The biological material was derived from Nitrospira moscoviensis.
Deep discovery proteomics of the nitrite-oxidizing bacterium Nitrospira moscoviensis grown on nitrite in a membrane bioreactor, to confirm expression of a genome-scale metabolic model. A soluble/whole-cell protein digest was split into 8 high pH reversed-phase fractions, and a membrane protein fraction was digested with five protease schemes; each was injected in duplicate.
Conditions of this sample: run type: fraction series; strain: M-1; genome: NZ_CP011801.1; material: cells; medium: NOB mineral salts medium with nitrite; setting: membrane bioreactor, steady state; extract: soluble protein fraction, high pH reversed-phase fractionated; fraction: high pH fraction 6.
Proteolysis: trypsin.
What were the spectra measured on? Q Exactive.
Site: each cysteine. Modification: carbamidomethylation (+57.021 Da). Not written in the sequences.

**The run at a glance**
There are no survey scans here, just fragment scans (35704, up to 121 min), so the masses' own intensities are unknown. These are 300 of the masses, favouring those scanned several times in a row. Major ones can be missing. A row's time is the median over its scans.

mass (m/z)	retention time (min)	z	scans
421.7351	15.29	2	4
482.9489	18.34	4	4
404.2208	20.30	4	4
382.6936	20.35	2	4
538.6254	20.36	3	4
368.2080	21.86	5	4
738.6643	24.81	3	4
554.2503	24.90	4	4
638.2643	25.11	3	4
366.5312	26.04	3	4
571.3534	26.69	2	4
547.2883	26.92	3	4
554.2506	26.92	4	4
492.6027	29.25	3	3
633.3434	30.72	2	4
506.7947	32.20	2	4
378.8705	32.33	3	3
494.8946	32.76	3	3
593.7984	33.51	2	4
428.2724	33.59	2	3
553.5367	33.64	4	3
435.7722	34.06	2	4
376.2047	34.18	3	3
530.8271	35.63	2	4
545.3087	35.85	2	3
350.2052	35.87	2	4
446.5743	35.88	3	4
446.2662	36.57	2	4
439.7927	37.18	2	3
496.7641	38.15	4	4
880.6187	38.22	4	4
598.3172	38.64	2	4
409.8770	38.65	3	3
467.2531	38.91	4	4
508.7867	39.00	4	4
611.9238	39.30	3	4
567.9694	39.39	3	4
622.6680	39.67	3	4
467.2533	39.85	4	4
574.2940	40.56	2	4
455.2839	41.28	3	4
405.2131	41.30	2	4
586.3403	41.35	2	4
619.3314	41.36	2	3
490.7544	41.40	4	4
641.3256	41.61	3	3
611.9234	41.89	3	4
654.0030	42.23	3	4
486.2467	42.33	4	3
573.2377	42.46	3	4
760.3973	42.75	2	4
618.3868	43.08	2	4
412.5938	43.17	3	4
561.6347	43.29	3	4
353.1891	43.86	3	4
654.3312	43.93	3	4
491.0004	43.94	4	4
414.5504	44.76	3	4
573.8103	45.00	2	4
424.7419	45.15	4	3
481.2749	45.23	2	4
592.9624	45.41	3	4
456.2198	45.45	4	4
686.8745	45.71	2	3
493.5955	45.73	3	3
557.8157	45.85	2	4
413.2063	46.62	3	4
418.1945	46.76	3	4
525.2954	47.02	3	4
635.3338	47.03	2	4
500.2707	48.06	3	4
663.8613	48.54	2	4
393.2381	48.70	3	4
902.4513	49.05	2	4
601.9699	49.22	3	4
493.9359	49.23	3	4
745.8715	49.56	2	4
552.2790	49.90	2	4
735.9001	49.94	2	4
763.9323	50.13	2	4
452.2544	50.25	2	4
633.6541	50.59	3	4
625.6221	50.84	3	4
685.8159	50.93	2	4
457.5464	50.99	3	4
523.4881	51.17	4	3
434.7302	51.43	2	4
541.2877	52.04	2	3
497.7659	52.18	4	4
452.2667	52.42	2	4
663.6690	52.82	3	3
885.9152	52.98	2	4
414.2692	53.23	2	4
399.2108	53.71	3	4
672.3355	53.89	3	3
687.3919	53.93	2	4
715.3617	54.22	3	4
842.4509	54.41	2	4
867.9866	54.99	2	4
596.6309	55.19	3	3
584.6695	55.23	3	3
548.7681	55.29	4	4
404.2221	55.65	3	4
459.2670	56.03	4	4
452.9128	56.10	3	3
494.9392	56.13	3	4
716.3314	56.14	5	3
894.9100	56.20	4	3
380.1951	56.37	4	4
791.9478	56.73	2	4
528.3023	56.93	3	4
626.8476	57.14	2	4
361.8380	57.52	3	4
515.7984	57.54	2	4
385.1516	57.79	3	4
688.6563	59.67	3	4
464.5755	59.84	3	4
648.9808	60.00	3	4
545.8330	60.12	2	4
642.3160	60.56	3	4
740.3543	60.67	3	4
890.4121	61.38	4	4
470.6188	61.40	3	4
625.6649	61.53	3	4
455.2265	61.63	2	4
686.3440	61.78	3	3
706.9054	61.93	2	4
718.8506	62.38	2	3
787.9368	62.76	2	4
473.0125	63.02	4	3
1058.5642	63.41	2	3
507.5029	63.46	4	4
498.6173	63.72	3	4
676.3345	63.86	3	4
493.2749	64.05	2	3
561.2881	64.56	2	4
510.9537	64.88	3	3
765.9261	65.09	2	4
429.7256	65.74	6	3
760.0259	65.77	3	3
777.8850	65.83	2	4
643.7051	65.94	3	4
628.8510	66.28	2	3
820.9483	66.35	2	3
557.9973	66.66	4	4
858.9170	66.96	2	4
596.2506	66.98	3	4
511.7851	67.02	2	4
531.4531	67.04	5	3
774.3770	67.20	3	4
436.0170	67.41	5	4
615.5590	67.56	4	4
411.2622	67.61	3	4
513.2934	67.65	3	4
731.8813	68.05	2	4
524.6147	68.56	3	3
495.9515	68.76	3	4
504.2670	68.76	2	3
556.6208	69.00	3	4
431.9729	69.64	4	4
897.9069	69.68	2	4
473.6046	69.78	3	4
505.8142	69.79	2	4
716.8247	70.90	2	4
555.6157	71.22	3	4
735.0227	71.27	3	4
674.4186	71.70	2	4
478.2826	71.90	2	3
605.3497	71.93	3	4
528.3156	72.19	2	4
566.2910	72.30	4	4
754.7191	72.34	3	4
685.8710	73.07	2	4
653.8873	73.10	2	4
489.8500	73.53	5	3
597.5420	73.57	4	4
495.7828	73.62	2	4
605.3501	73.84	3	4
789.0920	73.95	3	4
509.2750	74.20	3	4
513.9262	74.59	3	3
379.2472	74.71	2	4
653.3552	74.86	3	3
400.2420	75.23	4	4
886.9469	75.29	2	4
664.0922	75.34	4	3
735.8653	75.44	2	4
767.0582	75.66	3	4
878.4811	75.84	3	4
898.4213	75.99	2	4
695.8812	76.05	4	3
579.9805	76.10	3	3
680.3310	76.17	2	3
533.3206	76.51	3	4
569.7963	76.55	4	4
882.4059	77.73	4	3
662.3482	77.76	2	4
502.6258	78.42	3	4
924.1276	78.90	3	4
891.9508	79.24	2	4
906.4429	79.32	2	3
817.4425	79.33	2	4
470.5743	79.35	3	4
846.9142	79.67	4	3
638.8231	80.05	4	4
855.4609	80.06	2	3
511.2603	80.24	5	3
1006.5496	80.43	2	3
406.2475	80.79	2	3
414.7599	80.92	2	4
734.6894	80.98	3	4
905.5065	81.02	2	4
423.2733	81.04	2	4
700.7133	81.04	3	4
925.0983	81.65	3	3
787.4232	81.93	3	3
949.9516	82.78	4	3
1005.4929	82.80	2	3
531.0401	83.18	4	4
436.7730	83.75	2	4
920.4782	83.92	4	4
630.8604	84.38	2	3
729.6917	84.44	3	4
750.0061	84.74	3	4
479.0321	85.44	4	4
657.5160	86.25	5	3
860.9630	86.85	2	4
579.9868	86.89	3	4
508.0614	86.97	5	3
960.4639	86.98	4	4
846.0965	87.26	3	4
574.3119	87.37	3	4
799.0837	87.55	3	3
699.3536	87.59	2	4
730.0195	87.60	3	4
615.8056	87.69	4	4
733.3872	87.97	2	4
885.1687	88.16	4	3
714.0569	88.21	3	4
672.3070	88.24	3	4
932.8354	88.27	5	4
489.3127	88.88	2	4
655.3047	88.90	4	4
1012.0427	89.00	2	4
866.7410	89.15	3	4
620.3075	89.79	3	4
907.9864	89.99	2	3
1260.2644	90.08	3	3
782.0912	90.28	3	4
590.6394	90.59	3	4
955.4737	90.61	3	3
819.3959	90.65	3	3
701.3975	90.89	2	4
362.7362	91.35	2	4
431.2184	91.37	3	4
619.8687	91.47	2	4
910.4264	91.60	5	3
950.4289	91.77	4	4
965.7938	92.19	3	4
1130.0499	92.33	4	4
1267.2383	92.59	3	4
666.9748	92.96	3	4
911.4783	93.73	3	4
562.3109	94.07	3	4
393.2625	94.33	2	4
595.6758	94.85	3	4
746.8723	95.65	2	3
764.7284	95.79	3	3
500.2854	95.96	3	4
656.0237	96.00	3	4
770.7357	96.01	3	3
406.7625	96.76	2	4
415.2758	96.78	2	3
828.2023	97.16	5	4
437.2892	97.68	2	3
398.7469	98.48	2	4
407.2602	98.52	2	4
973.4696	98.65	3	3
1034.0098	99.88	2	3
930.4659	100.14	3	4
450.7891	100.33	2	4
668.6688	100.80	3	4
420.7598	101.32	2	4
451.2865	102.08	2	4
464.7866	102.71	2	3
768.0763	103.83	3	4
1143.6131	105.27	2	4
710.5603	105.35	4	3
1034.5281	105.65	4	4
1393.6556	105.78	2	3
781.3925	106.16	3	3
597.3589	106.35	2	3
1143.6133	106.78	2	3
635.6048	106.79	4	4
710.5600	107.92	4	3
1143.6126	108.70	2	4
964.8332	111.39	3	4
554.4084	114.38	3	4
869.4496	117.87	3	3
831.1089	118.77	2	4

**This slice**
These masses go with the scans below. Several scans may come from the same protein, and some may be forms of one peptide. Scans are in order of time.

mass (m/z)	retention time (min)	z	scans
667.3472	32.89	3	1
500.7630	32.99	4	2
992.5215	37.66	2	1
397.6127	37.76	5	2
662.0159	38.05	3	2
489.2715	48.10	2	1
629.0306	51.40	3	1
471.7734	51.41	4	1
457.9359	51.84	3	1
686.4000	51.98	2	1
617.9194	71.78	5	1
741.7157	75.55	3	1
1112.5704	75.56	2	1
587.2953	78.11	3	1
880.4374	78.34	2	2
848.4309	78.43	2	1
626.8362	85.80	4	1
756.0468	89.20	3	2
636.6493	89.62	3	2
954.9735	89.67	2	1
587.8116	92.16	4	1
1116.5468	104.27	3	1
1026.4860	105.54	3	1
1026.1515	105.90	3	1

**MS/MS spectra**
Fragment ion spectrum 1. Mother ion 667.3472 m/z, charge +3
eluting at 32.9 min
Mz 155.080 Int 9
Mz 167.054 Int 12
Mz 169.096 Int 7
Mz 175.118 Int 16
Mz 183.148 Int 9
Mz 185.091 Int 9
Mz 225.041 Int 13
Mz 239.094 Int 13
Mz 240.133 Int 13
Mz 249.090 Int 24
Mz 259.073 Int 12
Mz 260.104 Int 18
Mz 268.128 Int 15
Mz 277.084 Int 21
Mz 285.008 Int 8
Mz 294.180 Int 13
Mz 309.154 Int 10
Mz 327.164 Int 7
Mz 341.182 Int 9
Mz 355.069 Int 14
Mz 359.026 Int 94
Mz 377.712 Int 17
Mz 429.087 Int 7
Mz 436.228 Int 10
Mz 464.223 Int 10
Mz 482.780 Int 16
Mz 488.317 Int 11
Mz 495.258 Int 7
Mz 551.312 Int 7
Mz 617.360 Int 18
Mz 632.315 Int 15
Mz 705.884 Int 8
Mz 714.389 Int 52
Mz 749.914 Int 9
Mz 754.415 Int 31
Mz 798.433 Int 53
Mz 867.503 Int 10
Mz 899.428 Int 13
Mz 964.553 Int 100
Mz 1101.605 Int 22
Top candidate: M[Oxidation]EKPAPTQHPIHELLSR
Match probability: 99%
Explained peaks:
m/z 964.553: y8
m/z 798.433: y14 2+
m/z 714.389: y12 2+
m/z 754.415: y6
m/z 249.090: a2
m/z 1101.605: y9
m/z 277.084: b2
m/z 617.360: y5
m/z 377.712: y6 2+
m/z 482.780: y8 2+
m/z 175.118: y1
m/z 632.315: int PAPTQH
m/z 899.428: b8
m/z 259.073: b2-H2O
m/z 488.317: y4
m/z 867.503: y7
m/z 464.223: int PTQH
m/z 309.154: int PTQ-H2O
m/z 749.914: y13 2+
m/z 341.182: b3-CH4SO
m/z 495.258: int PAPTQ
m/z 327.164: int PTQ
m/z 169.096: int PA
m/z 551.312: y9 2+

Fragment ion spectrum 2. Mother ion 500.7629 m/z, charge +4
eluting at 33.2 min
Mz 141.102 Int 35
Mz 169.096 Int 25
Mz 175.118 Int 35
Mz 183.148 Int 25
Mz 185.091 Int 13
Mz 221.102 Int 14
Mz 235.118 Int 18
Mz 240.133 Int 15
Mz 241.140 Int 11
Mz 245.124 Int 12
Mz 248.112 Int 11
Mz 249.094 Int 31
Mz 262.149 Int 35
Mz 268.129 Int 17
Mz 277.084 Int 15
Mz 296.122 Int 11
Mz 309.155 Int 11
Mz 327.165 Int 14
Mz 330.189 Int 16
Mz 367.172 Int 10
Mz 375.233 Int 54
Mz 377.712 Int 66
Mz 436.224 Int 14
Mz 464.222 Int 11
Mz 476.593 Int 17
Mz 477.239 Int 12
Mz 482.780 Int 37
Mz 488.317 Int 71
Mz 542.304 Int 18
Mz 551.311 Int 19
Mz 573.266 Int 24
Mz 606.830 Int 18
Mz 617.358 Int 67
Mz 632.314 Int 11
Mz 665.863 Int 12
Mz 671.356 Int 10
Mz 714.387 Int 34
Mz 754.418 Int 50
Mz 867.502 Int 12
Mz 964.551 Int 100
Same neutral mass as scan 1, in a different charge state and at about the same time. Recurring here: scan 1's y5, y6, y6 2+, y7, y8, y8 2+, y9 2+ and y12 2+.
Top candidate: M[Oxidation]EKPAPTQHPIHELLSR
Match probability: 99%
Explained peaks:
m/z 964.551: y8
m/z 488.317: y4
m/z 617.358: y5
m/z 377.712: y6 2+
m/z 375.233: y3
m/z 754.418: y6
m/z 482.780: y8 2+
m/z 262.149: y2
m/z 141.102: int PA-CO
m/z 175.118: y1
m/z 714.387: y12 2+
m/z 169.096: int PA
m/z 573.266: b5
m/z 551.311: y9 2+
m/z 542.304: y9-H2O 2+
m/z 606.830: y10-NH3 2+
m/z 235.118: int HP
m/z 476.593: y12 3+
m/z 277.084: b2
m/z 327.165: int PTQ
m/z 665.863: y11 2+
m/z 245.124: y2-NH3
m/z 867.502: y7
m/z 464.222: int PTQH
m/z 309.155: int PTQ-H2O
m/z 632.314: int PAPTQH
m/z 367.172: int TQH

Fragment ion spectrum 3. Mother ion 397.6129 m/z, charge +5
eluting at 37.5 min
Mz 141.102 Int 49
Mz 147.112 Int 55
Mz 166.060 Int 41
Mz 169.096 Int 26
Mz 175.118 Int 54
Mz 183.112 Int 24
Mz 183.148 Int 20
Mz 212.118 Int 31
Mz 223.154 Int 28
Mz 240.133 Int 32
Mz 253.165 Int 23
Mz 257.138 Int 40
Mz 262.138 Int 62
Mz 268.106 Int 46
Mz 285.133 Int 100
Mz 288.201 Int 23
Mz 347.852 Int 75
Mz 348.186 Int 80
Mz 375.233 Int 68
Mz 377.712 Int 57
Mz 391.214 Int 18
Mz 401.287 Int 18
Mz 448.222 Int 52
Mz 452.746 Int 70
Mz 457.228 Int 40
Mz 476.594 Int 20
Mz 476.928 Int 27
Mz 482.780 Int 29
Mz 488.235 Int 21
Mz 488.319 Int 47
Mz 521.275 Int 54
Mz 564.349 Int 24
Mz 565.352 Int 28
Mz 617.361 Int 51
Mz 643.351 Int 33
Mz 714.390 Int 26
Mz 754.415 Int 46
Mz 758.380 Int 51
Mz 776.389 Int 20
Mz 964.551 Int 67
Against scan 1, the neutral mass is about 15.99 Da lighter. Shared peaks include scan 1's y1, y4, y5, y6, y6 2+, y8, y8 2+ and y12 2+.
Top candidate: MEKPAPTQHPIHELLSR
Match probability: 90%
Explained peaks:
m/z 375.233: y3
m/z 964.551: y8
m/z 377.712: y6 2+
m/z 175.118: y1
m/z 617.361: y5
m/z 488.319: y4
m/z 754.415: y6
m/z 482.780: y8 2+
m/z 476.928: y12 3+ 13C
m/z 714.390: y12 2+
m/z 476.594: y12 3+

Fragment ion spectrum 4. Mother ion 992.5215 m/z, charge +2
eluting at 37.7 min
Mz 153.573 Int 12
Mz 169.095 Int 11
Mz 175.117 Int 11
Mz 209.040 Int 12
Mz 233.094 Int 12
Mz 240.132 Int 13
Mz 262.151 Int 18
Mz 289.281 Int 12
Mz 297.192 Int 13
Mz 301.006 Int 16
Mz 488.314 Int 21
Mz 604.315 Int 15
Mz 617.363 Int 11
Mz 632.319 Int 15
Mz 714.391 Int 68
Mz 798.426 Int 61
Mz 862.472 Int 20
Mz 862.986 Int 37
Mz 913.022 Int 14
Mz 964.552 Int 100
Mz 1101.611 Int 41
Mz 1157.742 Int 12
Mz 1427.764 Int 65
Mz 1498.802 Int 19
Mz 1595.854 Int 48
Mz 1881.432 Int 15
The same neutral mass as scan 3, at another charge and at about the same time. Recurring here: that scan's y1, y4, y5, y8 and y12 2+.
Top candidate: MEKPAPTQHPIHELLSR
Match probability: 99%
Explained peaks:
m/z 964.552: y8
m/z 714.391: y12 2+
m/z 1427.764: y12
m/z 798.426: y14 2+
m/z 1595.854: y14
m/z 1101.611: y9
m/z 488.314: y4
m/z 862.472: y15 2+
m/z 1498.802: y13
m/z 262.151: y2
m/z 297.192: int KPA
m/z 233.094: a2
m/z 617.363: y5
m/z 175.117: y1
m/z 169.095: int PA

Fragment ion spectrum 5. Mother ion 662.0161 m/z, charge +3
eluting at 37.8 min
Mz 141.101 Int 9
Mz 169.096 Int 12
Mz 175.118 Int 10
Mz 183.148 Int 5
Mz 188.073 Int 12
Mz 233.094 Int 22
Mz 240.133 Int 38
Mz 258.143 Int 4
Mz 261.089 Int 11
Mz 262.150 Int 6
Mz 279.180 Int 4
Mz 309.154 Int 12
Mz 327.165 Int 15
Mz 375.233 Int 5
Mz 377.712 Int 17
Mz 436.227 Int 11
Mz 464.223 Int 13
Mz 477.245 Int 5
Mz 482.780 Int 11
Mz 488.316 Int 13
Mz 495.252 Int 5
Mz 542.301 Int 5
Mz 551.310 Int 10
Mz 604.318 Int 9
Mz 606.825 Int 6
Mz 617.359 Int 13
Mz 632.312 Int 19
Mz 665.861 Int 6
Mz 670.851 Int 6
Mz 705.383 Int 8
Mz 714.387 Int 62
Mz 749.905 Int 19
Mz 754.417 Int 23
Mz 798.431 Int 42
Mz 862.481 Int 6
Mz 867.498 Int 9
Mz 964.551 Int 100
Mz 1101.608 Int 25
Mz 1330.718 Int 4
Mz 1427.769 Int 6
Same neutral mass as scan 3, in a different charge state and at about the same time. Shared peaks include scan 3's y3, y4, y5, y6, y6 2+, y8, y8 2+ and y12 2+.
Top candidate: MEKPAPTQHPIHELLSR
Match probability: 99%
Explained peaks:
m/z 964.551: y8
m/z 714.387: y12 2+
m/z 798.431: y14 2+
m/z 240.133: int EK-H2O
m/z 1101.608: y9
m/z 754.417: y6
m/z 233.094: a2
m/z 749.905: y13 2+
m/z 632.312: int PAPTQH
m/z 377.712: y6 2+
m/z 327.165: int PTQ
m/z 617.359: y5
m/z 488.316: y4
m/z 464.223: int PTQH
m/z 169.096: int PA
m/z 309.154: int PTQ-H2O
m/z 261.089: b2
m/z 482.780: y8 2+
m/z 551.310: y9 2+
m/z 175.118: y1
m/z 141.101: int PA-CO
m/z 867.498: y7
m/z 705.383: y12-H2O 2+
m/z 862.481: y15 2+
m/z 665.861: y11 2+
m/z 606.825: y10-NH3 2+
m/z 1427.769: y12
m/z 262.150: y2
m/z 477.245: int PIHE
m/z 542.301: y9-H2O 2+
m/z 375.233: y3
m/z 495.252: int PAPTQ
m/z 258.143: int EK
m/z 1330.718: y11

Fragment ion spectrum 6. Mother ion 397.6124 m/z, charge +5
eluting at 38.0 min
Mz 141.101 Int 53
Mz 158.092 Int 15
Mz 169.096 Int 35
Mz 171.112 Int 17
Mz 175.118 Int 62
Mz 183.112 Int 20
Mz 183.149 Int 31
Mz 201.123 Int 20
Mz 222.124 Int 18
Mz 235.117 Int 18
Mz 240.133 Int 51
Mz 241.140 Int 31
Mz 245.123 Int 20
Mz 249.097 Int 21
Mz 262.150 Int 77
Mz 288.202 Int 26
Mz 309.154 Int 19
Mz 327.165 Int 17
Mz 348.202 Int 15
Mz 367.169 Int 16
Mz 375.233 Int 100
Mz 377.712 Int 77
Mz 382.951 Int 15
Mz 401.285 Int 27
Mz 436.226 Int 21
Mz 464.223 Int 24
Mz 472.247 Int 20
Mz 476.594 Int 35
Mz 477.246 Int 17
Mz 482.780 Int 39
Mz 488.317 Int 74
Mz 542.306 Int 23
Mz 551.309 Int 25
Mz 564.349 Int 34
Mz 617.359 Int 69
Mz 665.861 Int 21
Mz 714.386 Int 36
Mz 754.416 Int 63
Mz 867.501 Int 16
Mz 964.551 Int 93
Same neutral mass as scan 5, in a different charge state and at about the same time. The peaks in common include that scan's y6, y6 2+, y7, y8, y8 2+, y9 2+, y11 2+ and y12 2+.
Top candidate: MEKPAPTQHPIHELLSR
Match probability: 99%
Explained peaks:
m/z 375.233: y3
m/z 964.551: y8
m/z 262.150: y2
m/z 377.712: y6 2+
m/z 488.317: y4
m/z 617.359: y5
m/z 754.416: y6
m/z 175.118: y1
m/z 141.101: int PA-CO
m/z 482.780: y8 2+
m/z 714.386: y12 2+
m/z 169.096: int PA
m/z 476.594: y12 3+
m/z 551.309: y9 2+
m/z 464.223: int PTQH
m/z 542.306: y9-H2O 2+
m/z 665.861: y11 2+
m/z 245.123: y2-NH3
m/z 201.123: int LS
m/z 183.112: int LS-H2O
m/z 309.154: int PTQ-H2O
m/z 235.117: int HP
m/z 327.165: int PTQ
m/z 477.246: int PIHE
m/z 867.501: y7
m/z 367.169: int TQH
m/z 158.092: y1-NH3
m/z 348.202: int HPI

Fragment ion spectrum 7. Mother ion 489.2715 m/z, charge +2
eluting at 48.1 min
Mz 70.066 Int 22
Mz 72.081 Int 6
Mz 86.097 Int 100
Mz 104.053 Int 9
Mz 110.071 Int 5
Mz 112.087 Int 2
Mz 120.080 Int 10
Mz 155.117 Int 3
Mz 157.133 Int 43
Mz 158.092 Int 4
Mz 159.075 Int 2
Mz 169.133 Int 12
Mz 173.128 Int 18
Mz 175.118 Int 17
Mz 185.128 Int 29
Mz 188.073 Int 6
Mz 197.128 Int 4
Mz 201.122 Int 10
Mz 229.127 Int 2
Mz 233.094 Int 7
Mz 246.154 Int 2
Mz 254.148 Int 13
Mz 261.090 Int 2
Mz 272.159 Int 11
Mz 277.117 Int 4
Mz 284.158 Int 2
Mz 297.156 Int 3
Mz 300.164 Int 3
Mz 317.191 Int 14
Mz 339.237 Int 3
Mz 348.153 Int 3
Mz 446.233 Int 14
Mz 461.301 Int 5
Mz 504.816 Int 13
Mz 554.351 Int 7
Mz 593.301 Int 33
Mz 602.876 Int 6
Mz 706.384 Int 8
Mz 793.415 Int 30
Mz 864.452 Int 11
Top candidate: LASLFEAAR
Match probability: 99%
Explained peaks:
m/z 86.097: imm. L/I
m/z 157.133: a2
m/z 593.301: y5
m/z 793.415: y7
m/z 185.128: b2
m/z 173.128: int SL-CO
m/z 175.118: y1
m/z 446.233: y4
m/z 317.191: y3
m/z 254.148: b3-H2O
m/z 864.452: y8
m/z 272.159: b3
m/z 201.122: int SL
m/z 120.080: imm. F
m/z 706.384: y6
m/z 277.117: int FE
m/z 158.092: y1-NH3
m/z 348.153: int FEA
m/z 300.164: y3-NH3
m/z 297.156: y5 2+
m/z 159.075: int AS
m/z 246.154: y2
m/z 112.087: imm. R-NH3
m/z 229.127: y2-NH3

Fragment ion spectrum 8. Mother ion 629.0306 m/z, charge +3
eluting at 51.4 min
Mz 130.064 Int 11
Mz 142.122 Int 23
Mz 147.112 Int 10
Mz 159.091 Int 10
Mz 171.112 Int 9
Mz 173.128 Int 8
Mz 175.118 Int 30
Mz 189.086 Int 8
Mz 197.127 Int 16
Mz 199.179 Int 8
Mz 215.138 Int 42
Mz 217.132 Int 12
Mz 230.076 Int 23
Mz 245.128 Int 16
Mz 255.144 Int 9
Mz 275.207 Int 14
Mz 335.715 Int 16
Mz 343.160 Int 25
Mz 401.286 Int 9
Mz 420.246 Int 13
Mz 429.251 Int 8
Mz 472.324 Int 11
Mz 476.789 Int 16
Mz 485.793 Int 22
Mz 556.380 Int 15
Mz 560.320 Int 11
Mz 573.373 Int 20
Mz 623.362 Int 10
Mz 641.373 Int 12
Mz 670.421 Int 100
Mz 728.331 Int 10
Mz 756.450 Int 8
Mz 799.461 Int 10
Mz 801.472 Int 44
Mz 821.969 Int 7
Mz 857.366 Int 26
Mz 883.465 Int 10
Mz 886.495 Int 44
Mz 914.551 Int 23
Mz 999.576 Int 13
Top candidate: EINRKPFISEPTALIR as its M+1 isotope
Match probability: 90%
Explained peaks:
m/z 670.421: y6
m/z 886.495: y8
m/z 215.138: a2
m/z 175.118: y1
m/z 573.373: y5
m/z 245.128: int PF
m/z 335.715: y6 2+
m/z 999.576: y9
m/z 641.373: b5
m/z 217.132: int PF-CO
m/z 472.324: y4
m/z 623.362: b5-H2O
m/z 799.461: y7
m/z 401.286: y3

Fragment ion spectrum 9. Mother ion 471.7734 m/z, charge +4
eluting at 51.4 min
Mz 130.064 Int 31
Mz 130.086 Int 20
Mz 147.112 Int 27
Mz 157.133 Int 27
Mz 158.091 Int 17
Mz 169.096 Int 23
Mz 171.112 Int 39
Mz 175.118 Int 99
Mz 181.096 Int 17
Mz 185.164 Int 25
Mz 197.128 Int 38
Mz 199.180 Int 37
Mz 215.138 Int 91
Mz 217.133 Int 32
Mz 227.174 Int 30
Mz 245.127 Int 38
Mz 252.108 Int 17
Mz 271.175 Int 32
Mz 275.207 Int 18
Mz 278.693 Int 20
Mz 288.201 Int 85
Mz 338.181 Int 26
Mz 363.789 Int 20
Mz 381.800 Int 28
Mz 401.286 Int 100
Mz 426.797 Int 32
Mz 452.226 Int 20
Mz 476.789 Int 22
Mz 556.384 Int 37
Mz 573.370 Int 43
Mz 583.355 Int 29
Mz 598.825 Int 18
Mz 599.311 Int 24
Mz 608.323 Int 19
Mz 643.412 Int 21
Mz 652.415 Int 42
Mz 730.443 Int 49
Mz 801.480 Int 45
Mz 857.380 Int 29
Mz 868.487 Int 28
Top candidate: EINRKPFISEPTALIR
Match probability: 90%
Explained peaks:
m/z 401.286: y3
m/z 175.118: y1
m/z 215.138: a2
m/z 288.201: y2
m/z 573.370: y5
m/z 652.415: y6-H2O
m/z 245.127: int PF
m/z 199.180: int LI-CO
m/z 217.133: int PF-CO
m/z 271.175: y2-NH3
m/z 227.174: int LI
m/z 868.487: y8-H2O
m/z 599.311: b10-NH3 2+
m/z 598.825: b10-H2O 2+
m/z 158.091: y1-NH3

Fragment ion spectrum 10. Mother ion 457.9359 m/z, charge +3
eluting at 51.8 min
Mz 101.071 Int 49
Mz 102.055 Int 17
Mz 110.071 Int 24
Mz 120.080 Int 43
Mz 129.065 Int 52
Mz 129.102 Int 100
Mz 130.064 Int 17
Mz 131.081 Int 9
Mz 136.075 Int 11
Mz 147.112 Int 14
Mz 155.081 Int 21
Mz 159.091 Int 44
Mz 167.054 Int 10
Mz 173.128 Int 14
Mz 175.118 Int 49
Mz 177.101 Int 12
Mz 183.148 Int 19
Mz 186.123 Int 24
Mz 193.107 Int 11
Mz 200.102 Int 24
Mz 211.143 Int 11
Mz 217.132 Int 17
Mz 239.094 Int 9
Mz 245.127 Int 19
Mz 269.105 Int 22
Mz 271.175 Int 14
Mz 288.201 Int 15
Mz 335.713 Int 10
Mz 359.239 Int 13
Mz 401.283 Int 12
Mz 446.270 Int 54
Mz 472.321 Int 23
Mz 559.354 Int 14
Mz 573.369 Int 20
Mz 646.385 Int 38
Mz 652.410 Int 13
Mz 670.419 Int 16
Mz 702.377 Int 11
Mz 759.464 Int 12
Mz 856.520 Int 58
Against scan 9, this peptide measures about 512.28 Da lighter. Recurring here: that scan's y1, y2, y3 and y5.
Top candidate: KPFISEPTALIR
Match probability: 99%
Explained peaks:
m/z 175.118: y1
m/z 120.080: imm. F
m/z 472.321: y4
m/z 573.369: y5
m/z 102.055: imm. E
m/z 670.419: y6
m/z 288.201: y2
m/z 271.175: y2-NH3
m/z 652.410: y6-H2O
m/z 401.283: y3
m/z 702.377: b6
m/z 335.713: y6 2+

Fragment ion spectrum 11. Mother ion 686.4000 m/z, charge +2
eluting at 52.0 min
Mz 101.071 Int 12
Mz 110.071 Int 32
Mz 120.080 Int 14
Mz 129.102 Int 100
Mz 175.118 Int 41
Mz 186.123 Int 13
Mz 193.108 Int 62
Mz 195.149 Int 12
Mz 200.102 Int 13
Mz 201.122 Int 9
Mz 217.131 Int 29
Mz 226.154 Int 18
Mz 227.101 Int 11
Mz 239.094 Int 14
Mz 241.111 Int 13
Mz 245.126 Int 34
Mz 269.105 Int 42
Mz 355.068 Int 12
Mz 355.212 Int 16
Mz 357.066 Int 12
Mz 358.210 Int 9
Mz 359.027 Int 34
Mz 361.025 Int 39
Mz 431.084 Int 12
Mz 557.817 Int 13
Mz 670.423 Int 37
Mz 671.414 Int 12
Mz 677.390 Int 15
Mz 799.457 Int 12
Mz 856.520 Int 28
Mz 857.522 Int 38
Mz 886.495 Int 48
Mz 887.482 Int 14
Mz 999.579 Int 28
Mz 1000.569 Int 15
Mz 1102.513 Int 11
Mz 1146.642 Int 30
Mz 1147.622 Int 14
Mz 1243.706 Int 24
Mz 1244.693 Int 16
Top candidate: KPFISEPTALIR
Match probability: 99%
Explained peaks:
m/z 886.495: y8
m/z 175.118: y1
m/z 670.423: y6
m/z 1146.642: y10
m/z 999.579: y9
m/z 1243.706: y11
m/z 226.154: b2
m/z 355.212: b3-H2O
m/z 677.390: precursor-H2O 2+
m/z 120.080: imm. F
m/z 799.457: y7
m/z 358.210: int PFI

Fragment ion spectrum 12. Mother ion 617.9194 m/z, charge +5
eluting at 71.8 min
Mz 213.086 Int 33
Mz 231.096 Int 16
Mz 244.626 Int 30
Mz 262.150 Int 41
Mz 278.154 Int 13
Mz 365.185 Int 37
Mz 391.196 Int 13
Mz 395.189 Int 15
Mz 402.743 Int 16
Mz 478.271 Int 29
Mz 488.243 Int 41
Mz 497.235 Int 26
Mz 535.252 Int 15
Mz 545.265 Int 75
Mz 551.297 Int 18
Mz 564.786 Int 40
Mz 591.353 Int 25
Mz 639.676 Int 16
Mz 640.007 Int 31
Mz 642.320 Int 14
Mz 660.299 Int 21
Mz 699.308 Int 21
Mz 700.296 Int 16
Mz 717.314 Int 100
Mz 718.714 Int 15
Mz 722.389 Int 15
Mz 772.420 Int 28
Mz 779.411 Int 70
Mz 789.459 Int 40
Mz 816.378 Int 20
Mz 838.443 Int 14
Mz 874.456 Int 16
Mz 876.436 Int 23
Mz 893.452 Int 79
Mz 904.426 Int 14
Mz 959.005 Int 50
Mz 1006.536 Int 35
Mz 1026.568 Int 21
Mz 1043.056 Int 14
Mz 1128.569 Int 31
Top candidate: GLADWVDKKDPPLRPLDPASPVGDGPESR as its M+1 isotope
Match probability: 90%
Explained peaks:
m/z 717.314: y7
m/z 545.265: y5
m/z 959.005: b17 2+
m/z 262.150: y2
m/z 488.243: y4
m/z 564.786: b10 2+
m/z 213.086: int DP
m/z 640.007: b17 3+ 13C
m/z 1128.569: b10
m/z 244.626: y4 2+
m/z 660.299: y6
m/z 699.308: y7-H2O
m/z 816.378: y8
m/z 639.676: b17 3+
m/z 700.296: y7-NH3
m/z 1043.056: b19 2+
m/z 642.320: b6
m/z 391.196: y3

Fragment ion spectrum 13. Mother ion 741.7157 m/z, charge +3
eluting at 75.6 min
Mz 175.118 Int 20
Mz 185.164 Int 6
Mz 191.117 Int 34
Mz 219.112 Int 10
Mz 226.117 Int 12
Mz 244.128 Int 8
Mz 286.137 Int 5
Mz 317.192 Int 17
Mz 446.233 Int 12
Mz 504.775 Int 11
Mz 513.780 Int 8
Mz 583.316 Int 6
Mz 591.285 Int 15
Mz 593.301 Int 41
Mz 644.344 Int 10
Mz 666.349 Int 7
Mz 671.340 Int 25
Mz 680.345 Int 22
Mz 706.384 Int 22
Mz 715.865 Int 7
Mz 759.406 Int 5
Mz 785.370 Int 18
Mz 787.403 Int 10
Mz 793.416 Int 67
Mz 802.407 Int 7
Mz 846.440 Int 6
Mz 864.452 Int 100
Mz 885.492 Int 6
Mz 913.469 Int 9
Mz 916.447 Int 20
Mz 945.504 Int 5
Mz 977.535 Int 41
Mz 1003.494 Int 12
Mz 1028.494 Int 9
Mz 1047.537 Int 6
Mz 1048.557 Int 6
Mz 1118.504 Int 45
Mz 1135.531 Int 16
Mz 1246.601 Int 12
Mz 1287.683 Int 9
Relative to scan 7, this peptide measures about 1245.60 Da heavier. The peaks in common include scan 7's y1, y3, y4, y5, y6, y7 and y8.
Top candidate: AFDTRPVESDKLASLFEAAR
Match probability: 99%
Explained peaks:
m/z 864.452: y8
m/z 793.416: y7
m/z 1118.504: b10
m/z 977.535: y9
m/z 593.301: y5
m/z 191.117: a2
m/z 671.340: b12-H2O 2+
m/z 680.345: b12 2+
m/z 706.384: y6
m/z 916.447: b8
m/z 175.118: y1
m/z 317.192: y3
m/z 591.285: b5
m/z 446.233: y4
m/z 1246.601: b11
m/z 787.403: b7
m/z 219.112: b2
m/z 244.128: int DK
m/z 715.865: b13 2+
m/z 846.440: y8-H2O
m/z 759.406: a7
m/z 945.504: y17 2+

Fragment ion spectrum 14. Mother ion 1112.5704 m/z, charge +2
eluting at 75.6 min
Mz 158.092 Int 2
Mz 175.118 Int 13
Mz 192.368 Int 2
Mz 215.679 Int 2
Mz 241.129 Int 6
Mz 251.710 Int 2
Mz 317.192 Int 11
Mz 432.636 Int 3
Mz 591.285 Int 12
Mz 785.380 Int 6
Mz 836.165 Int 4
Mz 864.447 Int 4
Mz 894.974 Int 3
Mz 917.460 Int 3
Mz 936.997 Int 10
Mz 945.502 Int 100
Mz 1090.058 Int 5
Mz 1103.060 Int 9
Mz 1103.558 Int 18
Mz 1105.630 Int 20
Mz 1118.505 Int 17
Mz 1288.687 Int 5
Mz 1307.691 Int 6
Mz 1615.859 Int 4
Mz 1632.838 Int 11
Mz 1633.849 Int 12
Top candidate: AFDTRPVESDKLASLFEAAR as its M+1 isotope
Match probability: 90%
Explained peaks:
m/z 945.502: y17 2+
m/z 1105.630: y10
m/z 1103.558: precursor-NH3 2+
m/z 1118.505: b10
m/z 175.118: y1
m/z 1633.849: y15 13C
m/z 591.285: b5
m/z 317.192: y3
m/z 1632.838: y15
m/z 936.997: y17-NH3 2+
m/z 1103.060: precursor-H2O 2+
m/z 1307.691: y12
m/z 864.447: y8
m/z 894.974: y16 2+
m/z 158.092: y1-NH3

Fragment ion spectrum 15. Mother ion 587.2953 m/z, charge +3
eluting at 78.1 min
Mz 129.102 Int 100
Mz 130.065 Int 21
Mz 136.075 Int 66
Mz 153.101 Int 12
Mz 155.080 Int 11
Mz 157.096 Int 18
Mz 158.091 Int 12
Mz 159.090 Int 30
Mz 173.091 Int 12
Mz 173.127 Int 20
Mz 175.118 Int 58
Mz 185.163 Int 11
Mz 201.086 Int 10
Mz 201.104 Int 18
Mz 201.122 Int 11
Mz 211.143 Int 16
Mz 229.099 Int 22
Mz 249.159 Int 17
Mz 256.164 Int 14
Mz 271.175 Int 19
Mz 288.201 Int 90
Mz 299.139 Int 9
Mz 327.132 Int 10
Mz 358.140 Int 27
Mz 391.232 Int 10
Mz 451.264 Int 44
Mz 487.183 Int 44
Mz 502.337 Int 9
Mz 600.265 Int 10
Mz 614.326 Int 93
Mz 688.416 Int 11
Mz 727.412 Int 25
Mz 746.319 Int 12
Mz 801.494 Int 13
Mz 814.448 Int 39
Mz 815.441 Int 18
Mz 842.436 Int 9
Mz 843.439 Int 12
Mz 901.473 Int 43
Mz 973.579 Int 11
Top candidate: MKPMEEISSLYYLR
Match probability: 98%
Explained peaks:
m/z 614.326: y4
m/z 288.201: y2
m/z 136.075: imm. Y
m/z 175.118: y1
m/z 487.183: int PMEE
m/z 451.264: y3
m/z 901.473: y7
m/z 814.448: y6
m/z 358.140: int PME
m/z 727.412: y5
m/z 229.099: int PM
m/z 173.127: int IS-CO
m/z 271.175: y2-NH3
m/z 201.104: int PM-CO
m/z 746.319: b6
m/z 158.091: y1-NH3
m/z 201.122: int IS
m/z 600.265: int PMEEI
m/z 327.132: int YY
m/z 299.139: int YY-CO

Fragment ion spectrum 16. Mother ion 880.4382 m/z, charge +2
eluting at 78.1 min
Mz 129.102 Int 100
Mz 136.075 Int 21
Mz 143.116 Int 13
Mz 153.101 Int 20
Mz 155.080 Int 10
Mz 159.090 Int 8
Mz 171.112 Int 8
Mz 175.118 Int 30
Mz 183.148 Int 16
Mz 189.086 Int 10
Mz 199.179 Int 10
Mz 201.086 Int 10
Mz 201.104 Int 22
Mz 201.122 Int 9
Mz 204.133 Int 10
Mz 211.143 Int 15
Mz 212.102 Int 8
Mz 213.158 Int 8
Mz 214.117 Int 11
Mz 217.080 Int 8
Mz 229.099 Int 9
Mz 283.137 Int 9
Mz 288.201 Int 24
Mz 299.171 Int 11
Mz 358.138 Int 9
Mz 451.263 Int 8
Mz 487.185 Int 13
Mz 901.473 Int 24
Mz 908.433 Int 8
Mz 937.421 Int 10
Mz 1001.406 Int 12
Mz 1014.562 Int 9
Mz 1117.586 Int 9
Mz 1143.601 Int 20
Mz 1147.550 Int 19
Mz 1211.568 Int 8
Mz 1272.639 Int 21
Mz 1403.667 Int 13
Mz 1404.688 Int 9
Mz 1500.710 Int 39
Same neutral mass as scan 15, in a different charge state and at about the same time. Shared peaks include that scan's y1, y2, y3 and y7.
Top candidate: MKPMEEISSLYYLR
Match probability: 99%
Explained peaks:
m/z 1500.710: y12
m/z 175.118: y1
m/z 901.473: y7
m/z 288.201: y2
m/z 136.075: imm. Y
m/z 1272.639: y10
m/z 1143.601: y9
m/z 1403.667: y11
m/z 487.185: int PMEE
m/z 358.138: int PME
m/z 1014.562: y8
m/z 451.263: y3

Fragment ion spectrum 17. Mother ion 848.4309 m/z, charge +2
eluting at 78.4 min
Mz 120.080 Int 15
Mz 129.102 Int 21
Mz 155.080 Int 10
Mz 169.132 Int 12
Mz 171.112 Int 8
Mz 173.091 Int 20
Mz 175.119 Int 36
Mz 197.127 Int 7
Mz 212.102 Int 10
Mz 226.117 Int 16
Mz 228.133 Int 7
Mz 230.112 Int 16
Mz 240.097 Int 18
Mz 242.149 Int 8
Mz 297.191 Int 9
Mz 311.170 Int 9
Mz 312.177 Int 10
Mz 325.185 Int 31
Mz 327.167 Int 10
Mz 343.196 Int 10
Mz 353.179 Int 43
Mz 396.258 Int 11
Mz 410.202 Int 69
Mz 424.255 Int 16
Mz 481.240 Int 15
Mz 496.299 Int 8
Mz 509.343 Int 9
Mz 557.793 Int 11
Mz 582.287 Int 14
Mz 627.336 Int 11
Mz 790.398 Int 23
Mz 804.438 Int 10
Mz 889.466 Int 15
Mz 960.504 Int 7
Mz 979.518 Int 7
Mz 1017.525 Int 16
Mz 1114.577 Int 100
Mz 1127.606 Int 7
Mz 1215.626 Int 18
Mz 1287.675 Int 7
Top candidate: [Gln->pyro-Glu]-QQLGATPGAVYMALHR
Match probability: 99%
Explained peaks:
m/z 1114.577: y10
m/z 410.202: b4
m/z 353.179: b3
m/z 175.119: y1
m/z 325.185: a3
m/z 790.398: y6
m/z 173.091: int AT
m/z 240.097: b2
m/z 1215.626: y11
m/z 226.117: int PGA
m/z 230.112: int GAT
m/z 1017.525: y9
m/z 481.240: b5
m/z 889.466: y7
m/z 582.287: b6
m/z 557.793: y10 2+
m/z 627.336: y5
m/z 312.177: y2
m/z 343.196: int LGAT
m/z 327.167: int GATP
m/z 212.102: a2
m/z 155.080: int PG
m/z 242.149: int QL
m/z 496.299: y4
m/z 171.112: int LG
m/z 960.504: y8
m/z 228.133: int GAV

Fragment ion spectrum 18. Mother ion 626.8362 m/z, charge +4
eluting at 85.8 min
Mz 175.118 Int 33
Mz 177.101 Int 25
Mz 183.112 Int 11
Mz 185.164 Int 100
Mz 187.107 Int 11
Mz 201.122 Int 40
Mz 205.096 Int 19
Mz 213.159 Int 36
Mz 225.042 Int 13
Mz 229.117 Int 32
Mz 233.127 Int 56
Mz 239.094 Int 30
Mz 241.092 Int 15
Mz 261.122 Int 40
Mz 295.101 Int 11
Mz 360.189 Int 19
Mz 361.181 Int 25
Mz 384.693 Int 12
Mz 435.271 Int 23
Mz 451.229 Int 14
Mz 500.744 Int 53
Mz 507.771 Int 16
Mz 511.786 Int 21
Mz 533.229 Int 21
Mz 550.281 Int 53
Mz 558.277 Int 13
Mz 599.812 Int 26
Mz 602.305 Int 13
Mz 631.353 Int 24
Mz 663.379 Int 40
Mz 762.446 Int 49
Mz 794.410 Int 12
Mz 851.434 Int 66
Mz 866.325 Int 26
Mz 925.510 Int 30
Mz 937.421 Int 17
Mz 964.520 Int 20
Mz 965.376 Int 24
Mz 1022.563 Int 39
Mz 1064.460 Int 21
Top candidate: HVIHDPSVDVVVELIGGYEAAKR as its M+1 isotope
Match probability: 90%
Explained peaks:
m/z 851.434: y8
m/z 550.281: b10 2+
m/z 500.744: b9 2+
m/z 175.118: y1
m/z 599.812: b11 2+
m/z 964.520: y9
m/z 602.305: b5
m/z 384.693: b7-H2O 2+
m/z 794.410: y7

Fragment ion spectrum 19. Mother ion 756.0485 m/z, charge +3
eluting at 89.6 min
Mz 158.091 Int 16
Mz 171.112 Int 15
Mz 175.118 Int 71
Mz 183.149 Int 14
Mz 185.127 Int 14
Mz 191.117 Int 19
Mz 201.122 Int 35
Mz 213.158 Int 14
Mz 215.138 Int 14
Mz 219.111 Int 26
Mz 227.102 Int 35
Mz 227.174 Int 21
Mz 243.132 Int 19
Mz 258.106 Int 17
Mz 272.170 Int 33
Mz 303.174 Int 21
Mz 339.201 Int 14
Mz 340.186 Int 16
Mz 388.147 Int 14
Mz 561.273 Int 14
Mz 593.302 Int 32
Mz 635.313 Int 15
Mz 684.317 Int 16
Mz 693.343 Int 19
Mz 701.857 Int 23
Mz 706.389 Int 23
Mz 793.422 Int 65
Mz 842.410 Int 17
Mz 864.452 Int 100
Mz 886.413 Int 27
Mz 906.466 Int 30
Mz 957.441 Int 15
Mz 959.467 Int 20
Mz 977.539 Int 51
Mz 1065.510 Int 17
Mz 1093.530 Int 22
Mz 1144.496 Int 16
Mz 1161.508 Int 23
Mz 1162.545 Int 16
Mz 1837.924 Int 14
Top candidate: none found

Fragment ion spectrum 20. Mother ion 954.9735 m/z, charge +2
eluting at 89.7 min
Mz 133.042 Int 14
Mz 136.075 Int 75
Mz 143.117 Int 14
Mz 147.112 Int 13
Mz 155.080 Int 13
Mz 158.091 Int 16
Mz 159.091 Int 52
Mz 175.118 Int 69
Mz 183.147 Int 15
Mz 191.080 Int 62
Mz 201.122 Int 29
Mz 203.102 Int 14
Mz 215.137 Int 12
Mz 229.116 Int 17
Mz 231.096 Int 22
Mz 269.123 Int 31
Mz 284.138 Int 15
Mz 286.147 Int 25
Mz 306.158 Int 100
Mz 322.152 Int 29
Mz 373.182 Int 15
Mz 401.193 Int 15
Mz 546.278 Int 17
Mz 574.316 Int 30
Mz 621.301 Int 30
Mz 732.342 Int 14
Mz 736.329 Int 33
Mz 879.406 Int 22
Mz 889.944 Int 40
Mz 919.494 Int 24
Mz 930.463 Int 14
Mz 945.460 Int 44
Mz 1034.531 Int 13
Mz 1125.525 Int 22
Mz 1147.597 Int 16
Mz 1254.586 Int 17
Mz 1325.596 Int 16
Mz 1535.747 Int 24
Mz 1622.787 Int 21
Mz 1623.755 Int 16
Top candidate: ERSPIAEFVFGEQWGR as its M+1 isotope
Match probability: 99%
Explained peaks:
m/z 175.118: y1
m/z 159.091: imm. W
m/z 945.460: precursor-H2O 2+
m/z 889.944: y15 2+
m/z 269.123: b2-NH3
m/z 286.147: b2
m/z 1535.747: y13
m/z 879.406: y7
m/z 1622.787: y14
m/z 546.278: y4
m/z 1254.586: y10
m/z 158.091: y1-NH3
m/z 401.193: y3-NH3
m/z 373.182: b3
m/z 930.463: b8
m/z 732.342: y6

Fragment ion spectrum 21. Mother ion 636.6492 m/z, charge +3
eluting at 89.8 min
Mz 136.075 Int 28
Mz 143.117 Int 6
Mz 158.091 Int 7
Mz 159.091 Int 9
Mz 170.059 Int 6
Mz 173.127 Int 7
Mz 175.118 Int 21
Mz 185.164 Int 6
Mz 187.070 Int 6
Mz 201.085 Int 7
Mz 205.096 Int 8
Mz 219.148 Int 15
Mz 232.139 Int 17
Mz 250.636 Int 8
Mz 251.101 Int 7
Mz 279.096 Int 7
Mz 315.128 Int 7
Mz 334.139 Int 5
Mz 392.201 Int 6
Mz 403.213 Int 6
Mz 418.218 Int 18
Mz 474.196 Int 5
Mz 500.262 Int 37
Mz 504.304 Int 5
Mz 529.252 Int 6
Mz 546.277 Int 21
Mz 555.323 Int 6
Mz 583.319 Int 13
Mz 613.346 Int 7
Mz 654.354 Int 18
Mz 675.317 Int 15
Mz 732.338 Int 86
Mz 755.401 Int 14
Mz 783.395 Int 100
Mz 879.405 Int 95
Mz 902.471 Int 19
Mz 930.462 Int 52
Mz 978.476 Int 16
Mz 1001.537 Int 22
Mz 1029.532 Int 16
Top candidate: ERSPIAEFVFGEQWGR
Match probability: 99%
Explained peaks:
m/z 783.395: b7
m/z 879.405: y7
m/z 732.338: y6
m/z 930.462: b8
m/z 1001.537: a9
m/z 546.277: y4
m/z 175.118: y1
m/z 902.471: a8
m/z 418.218: y3
m/z 654.354: b6
m/z 232.139: y2
m/z 1029.532: b9
m/z 978.476: y8
m/z 675.317: y5
m/z 755.401: a7
m/z 583.319: b5
m/z 159.091: imm. W
m/z 205.096: int FG
m/z 158.091: y1-NH3
m/z 201.085: int AE
m/z 315.128: int GEQ
m/z 529.252: y4-NH3
m/z 555.323: a5
m/z 392.201: b7 2+
m/z 187.070: int GE
m/z 334.139: int FGE

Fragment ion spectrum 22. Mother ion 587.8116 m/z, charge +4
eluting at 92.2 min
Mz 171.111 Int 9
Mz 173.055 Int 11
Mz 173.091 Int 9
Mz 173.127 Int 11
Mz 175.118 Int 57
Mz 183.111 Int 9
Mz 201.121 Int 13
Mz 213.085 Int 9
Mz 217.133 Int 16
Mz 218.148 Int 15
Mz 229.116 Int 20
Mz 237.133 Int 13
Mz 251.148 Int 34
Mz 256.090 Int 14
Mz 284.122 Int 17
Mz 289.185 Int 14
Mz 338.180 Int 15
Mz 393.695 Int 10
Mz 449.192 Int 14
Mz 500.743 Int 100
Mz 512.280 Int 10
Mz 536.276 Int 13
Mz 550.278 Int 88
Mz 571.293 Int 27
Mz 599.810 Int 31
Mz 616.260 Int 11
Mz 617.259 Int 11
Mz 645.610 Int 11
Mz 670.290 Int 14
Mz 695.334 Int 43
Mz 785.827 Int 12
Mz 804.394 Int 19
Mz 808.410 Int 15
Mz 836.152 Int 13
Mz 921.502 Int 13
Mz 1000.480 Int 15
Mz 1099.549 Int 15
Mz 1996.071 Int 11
Top candidate: HVIHDPSVDVVVELIGGYEAAK as its M+1 isotope
Match probability: 90%
Explained peaks:
m/z 500.743: b9 2+
m/z 550.278: b10 2+
m/z 695.334: y7
m/z 251.148: int IH
m/z 599.810: b11 2+
m/z 229.116: int VE
m/z 1099.549: b10
m/z 1000.480: b9
m/z 218.148: y2
m/z 808.410: y8
m/z 289.185: y3
m/z 237.133: b2
m/z 921.502: y9
m/z 201.121: y2-NH3
m/z 393.695: b7 2+
m/z 213.085: int DP
m/z 171.111: int IG

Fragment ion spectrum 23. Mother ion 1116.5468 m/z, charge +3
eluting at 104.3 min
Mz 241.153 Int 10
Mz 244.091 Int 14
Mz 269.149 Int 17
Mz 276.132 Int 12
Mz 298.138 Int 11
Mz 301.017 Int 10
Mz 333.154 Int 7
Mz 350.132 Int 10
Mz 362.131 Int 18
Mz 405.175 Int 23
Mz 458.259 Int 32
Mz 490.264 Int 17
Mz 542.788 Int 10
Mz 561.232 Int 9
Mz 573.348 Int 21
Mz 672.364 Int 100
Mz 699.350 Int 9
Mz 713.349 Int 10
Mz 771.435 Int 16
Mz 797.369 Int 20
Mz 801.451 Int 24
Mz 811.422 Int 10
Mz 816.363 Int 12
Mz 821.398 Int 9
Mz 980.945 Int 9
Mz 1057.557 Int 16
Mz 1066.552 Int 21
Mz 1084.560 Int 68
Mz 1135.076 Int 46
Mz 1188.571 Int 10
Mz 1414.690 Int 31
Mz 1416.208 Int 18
Top candidate: AEFGIPAEFDPVAMIAIGYPGDPADLDERLR as its M+2 isotope
Match probability: 60%
Explained peaks:
m/z 1084.560: y9
m/z 1135.076: y21 2+
m/z 1414.690: y26 2+
m/z 801.451: y6
m/z 405.175: b4
m/z 573.348: y4
m/z 1066.552: y9-H2O
m/z 797.369: b8-H2O
m/z 298.138: int PAE
m/z 542.788: y9 2+

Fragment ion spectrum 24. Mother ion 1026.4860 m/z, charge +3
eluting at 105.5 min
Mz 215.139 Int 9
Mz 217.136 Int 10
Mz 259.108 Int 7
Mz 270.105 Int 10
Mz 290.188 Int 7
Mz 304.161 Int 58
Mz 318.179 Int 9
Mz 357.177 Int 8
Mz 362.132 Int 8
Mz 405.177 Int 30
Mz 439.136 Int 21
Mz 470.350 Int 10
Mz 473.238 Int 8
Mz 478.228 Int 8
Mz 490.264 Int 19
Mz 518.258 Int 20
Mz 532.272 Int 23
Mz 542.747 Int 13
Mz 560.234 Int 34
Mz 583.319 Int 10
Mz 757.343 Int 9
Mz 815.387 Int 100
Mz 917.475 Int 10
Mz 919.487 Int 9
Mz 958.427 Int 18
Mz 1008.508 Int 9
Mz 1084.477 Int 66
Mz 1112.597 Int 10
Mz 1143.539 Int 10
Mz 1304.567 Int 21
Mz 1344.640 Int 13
Top candidate: AEFGIPAEFDPVAMIAIGYPGDPADLDER as its M+1 isotope
Match probability: 90%
Explained peaks:
m/z 815.387: b8
m/z 1084.477: y10
m/z 304.161: y2
m/z 560.234: int PAEFD
m/z 405.177: b4
m/z 532.272: y4
m/z 1304.567: y12
m/z 518.258: b5
m/z 490.264: a5
m/z 542.747: y10 2+
m/z 1344.640: b13
m/z 270.105: int PGD
m/z 318.179: int FGI

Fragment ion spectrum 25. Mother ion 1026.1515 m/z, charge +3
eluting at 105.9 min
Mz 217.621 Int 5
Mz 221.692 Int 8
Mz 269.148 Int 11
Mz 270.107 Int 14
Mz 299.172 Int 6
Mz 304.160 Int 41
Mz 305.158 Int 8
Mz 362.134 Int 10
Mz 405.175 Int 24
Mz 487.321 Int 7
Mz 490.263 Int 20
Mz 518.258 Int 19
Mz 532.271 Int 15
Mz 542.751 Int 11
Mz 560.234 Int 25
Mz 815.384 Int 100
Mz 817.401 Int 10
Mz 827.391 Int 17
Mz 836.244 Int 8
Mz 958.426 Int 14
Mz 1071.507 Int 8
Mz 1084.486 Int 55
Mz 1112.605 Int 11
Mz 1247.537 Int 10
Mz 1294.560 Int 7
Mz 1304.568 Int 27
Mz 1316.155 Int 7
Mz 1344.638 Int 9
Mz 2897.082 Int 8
Top candidate: AEFGIPAEFDPVAMIAIGYPGDPADLDER
Match probability: 90%
Explained peaks:
m/z 815.384: b8
m/z 1084.486: y10
m/z 304.160: y2
m/z 1304.568: y12
m/z 560.234: int PAEFD
m/z 405.175: b4
m/z 490.263: a5
m/z 518.258: b5
m/z 532.271: y4
m/z 270.107: int PGD
m/z 542.751: y10 2+
m/z 1247.537: y11
m/z 1344.638: b13

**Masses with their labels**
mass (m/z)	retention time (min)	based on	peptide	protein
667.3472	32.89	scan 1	M[Oxidation]EKPAPTQHPIHELLSR	Nitroreductase (A0A0K2G684)
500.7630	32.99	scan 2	M[Oxidation]EKPAPTQHPIHELLSR	Nitroreductase (A0A0K2G684)
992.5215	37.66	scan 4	MEKPAPTQHPIHELLSR	Nitroreductase (A0A0K2G684)
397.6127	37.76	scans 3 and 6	MEKPAPTQHPIHELLSR	Nitroreductase (A0A0K2G684)
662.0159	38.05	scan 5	MEKPAPTQHPIHELLSR	Nitroreductase (A0A0K2G684)
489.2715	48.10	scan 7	LASLFEAAR	Nitroreductase (A0A0K2G684)
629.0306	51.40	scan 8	EINRKPFISEPTALIR as its M+1 isotope	hom
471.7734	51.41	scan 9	EINRKPFISEPTALIR	hom
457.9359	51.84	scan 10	KPFISEPTALIR	hom
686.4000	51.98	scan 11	KPFISEPTALIR	hom
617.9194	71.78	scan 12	GLADWVDKKDPPLRPLDPASPVGDGPESR as its M+1 isotope	Uncharacterized protein (A0A0K2GFZ0)
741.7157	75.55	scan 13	AFDTRPVESDKLASLFEAAR	Nitroreductase (A0A0K2G684)
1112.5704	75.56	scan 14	AFDTRPVESDKLASLFEAAR as its M+1 isotope	Nitroreductase (A0A0K2G684)
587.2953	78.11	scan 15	MKPMEEISSLYYLR	hom
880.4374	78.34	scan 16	MKPMEEISSLYYLR	hom
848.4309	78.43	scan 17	[Gln->pyro-Glu]-QQLGATPGAVYMALHR	Uncharacterized protein (A0A0K2GFZ0)
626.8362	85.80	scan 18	HVIHDPSVDVVVELIGGYEAAKR as its M+1 isotope	hom
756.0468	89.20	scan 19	unlabelled	-
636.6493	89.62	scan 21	ERSPIAEFVFGEQWGR	Nitroreductase (A0A0K2G684)
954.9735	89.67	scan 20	ERSPIAEFVFGEQWGR as its M+1 isotope	Nitroreductase (A0A0K2G684)
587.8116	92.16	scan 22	HVIHDPSVDVVVELIGGYEAAK as its M+1 isotope	hom
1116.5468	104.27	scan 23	AEFGIPAEFDPVAMIAIGYPGDPADLDERLR as its M+2 isotope (uncertain)	Nitroreductase (A0A0K2G684), if the peptide is right
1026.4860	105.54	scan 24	AEFGIPAEFDPVAMIAIGYPGDPADLDER as its M+1 isotope	Nitroreductase (A0A0K2G684)
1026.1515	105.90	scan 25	AEFGIPAEFDPVAMIAIGYPGDPADLDER	Nitroreductase (A0A0K2G684)

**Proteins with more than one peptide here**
- Scans 1, 2, 3, 4, 5, 6, 7, 13, 14, 20, 21, 24 and 25: 5 peptides of Nitroreductase (NITMOv2_0027, A0A0K2G684). These scans cover residues 1-17, 23-42, 140-168 and 178-193 of its 197 residues. Scan 23 may belong here too.
- Scans 8, 9, 10, 11, 15, 16, 18 and 22: 5 peptides of Homoserine dehydrogenase (hom, A0A0K2GJN8). These scans cover residues 67-89, 345-358 and 416-431 of its 437 residues.
- Scans 12 and 17: 2 peptides of Uncharacterized protein (NITMOv2_3123, A0A0K2GFZ0). These scans cover residues 31-46 and 226-254 of its 268 residues.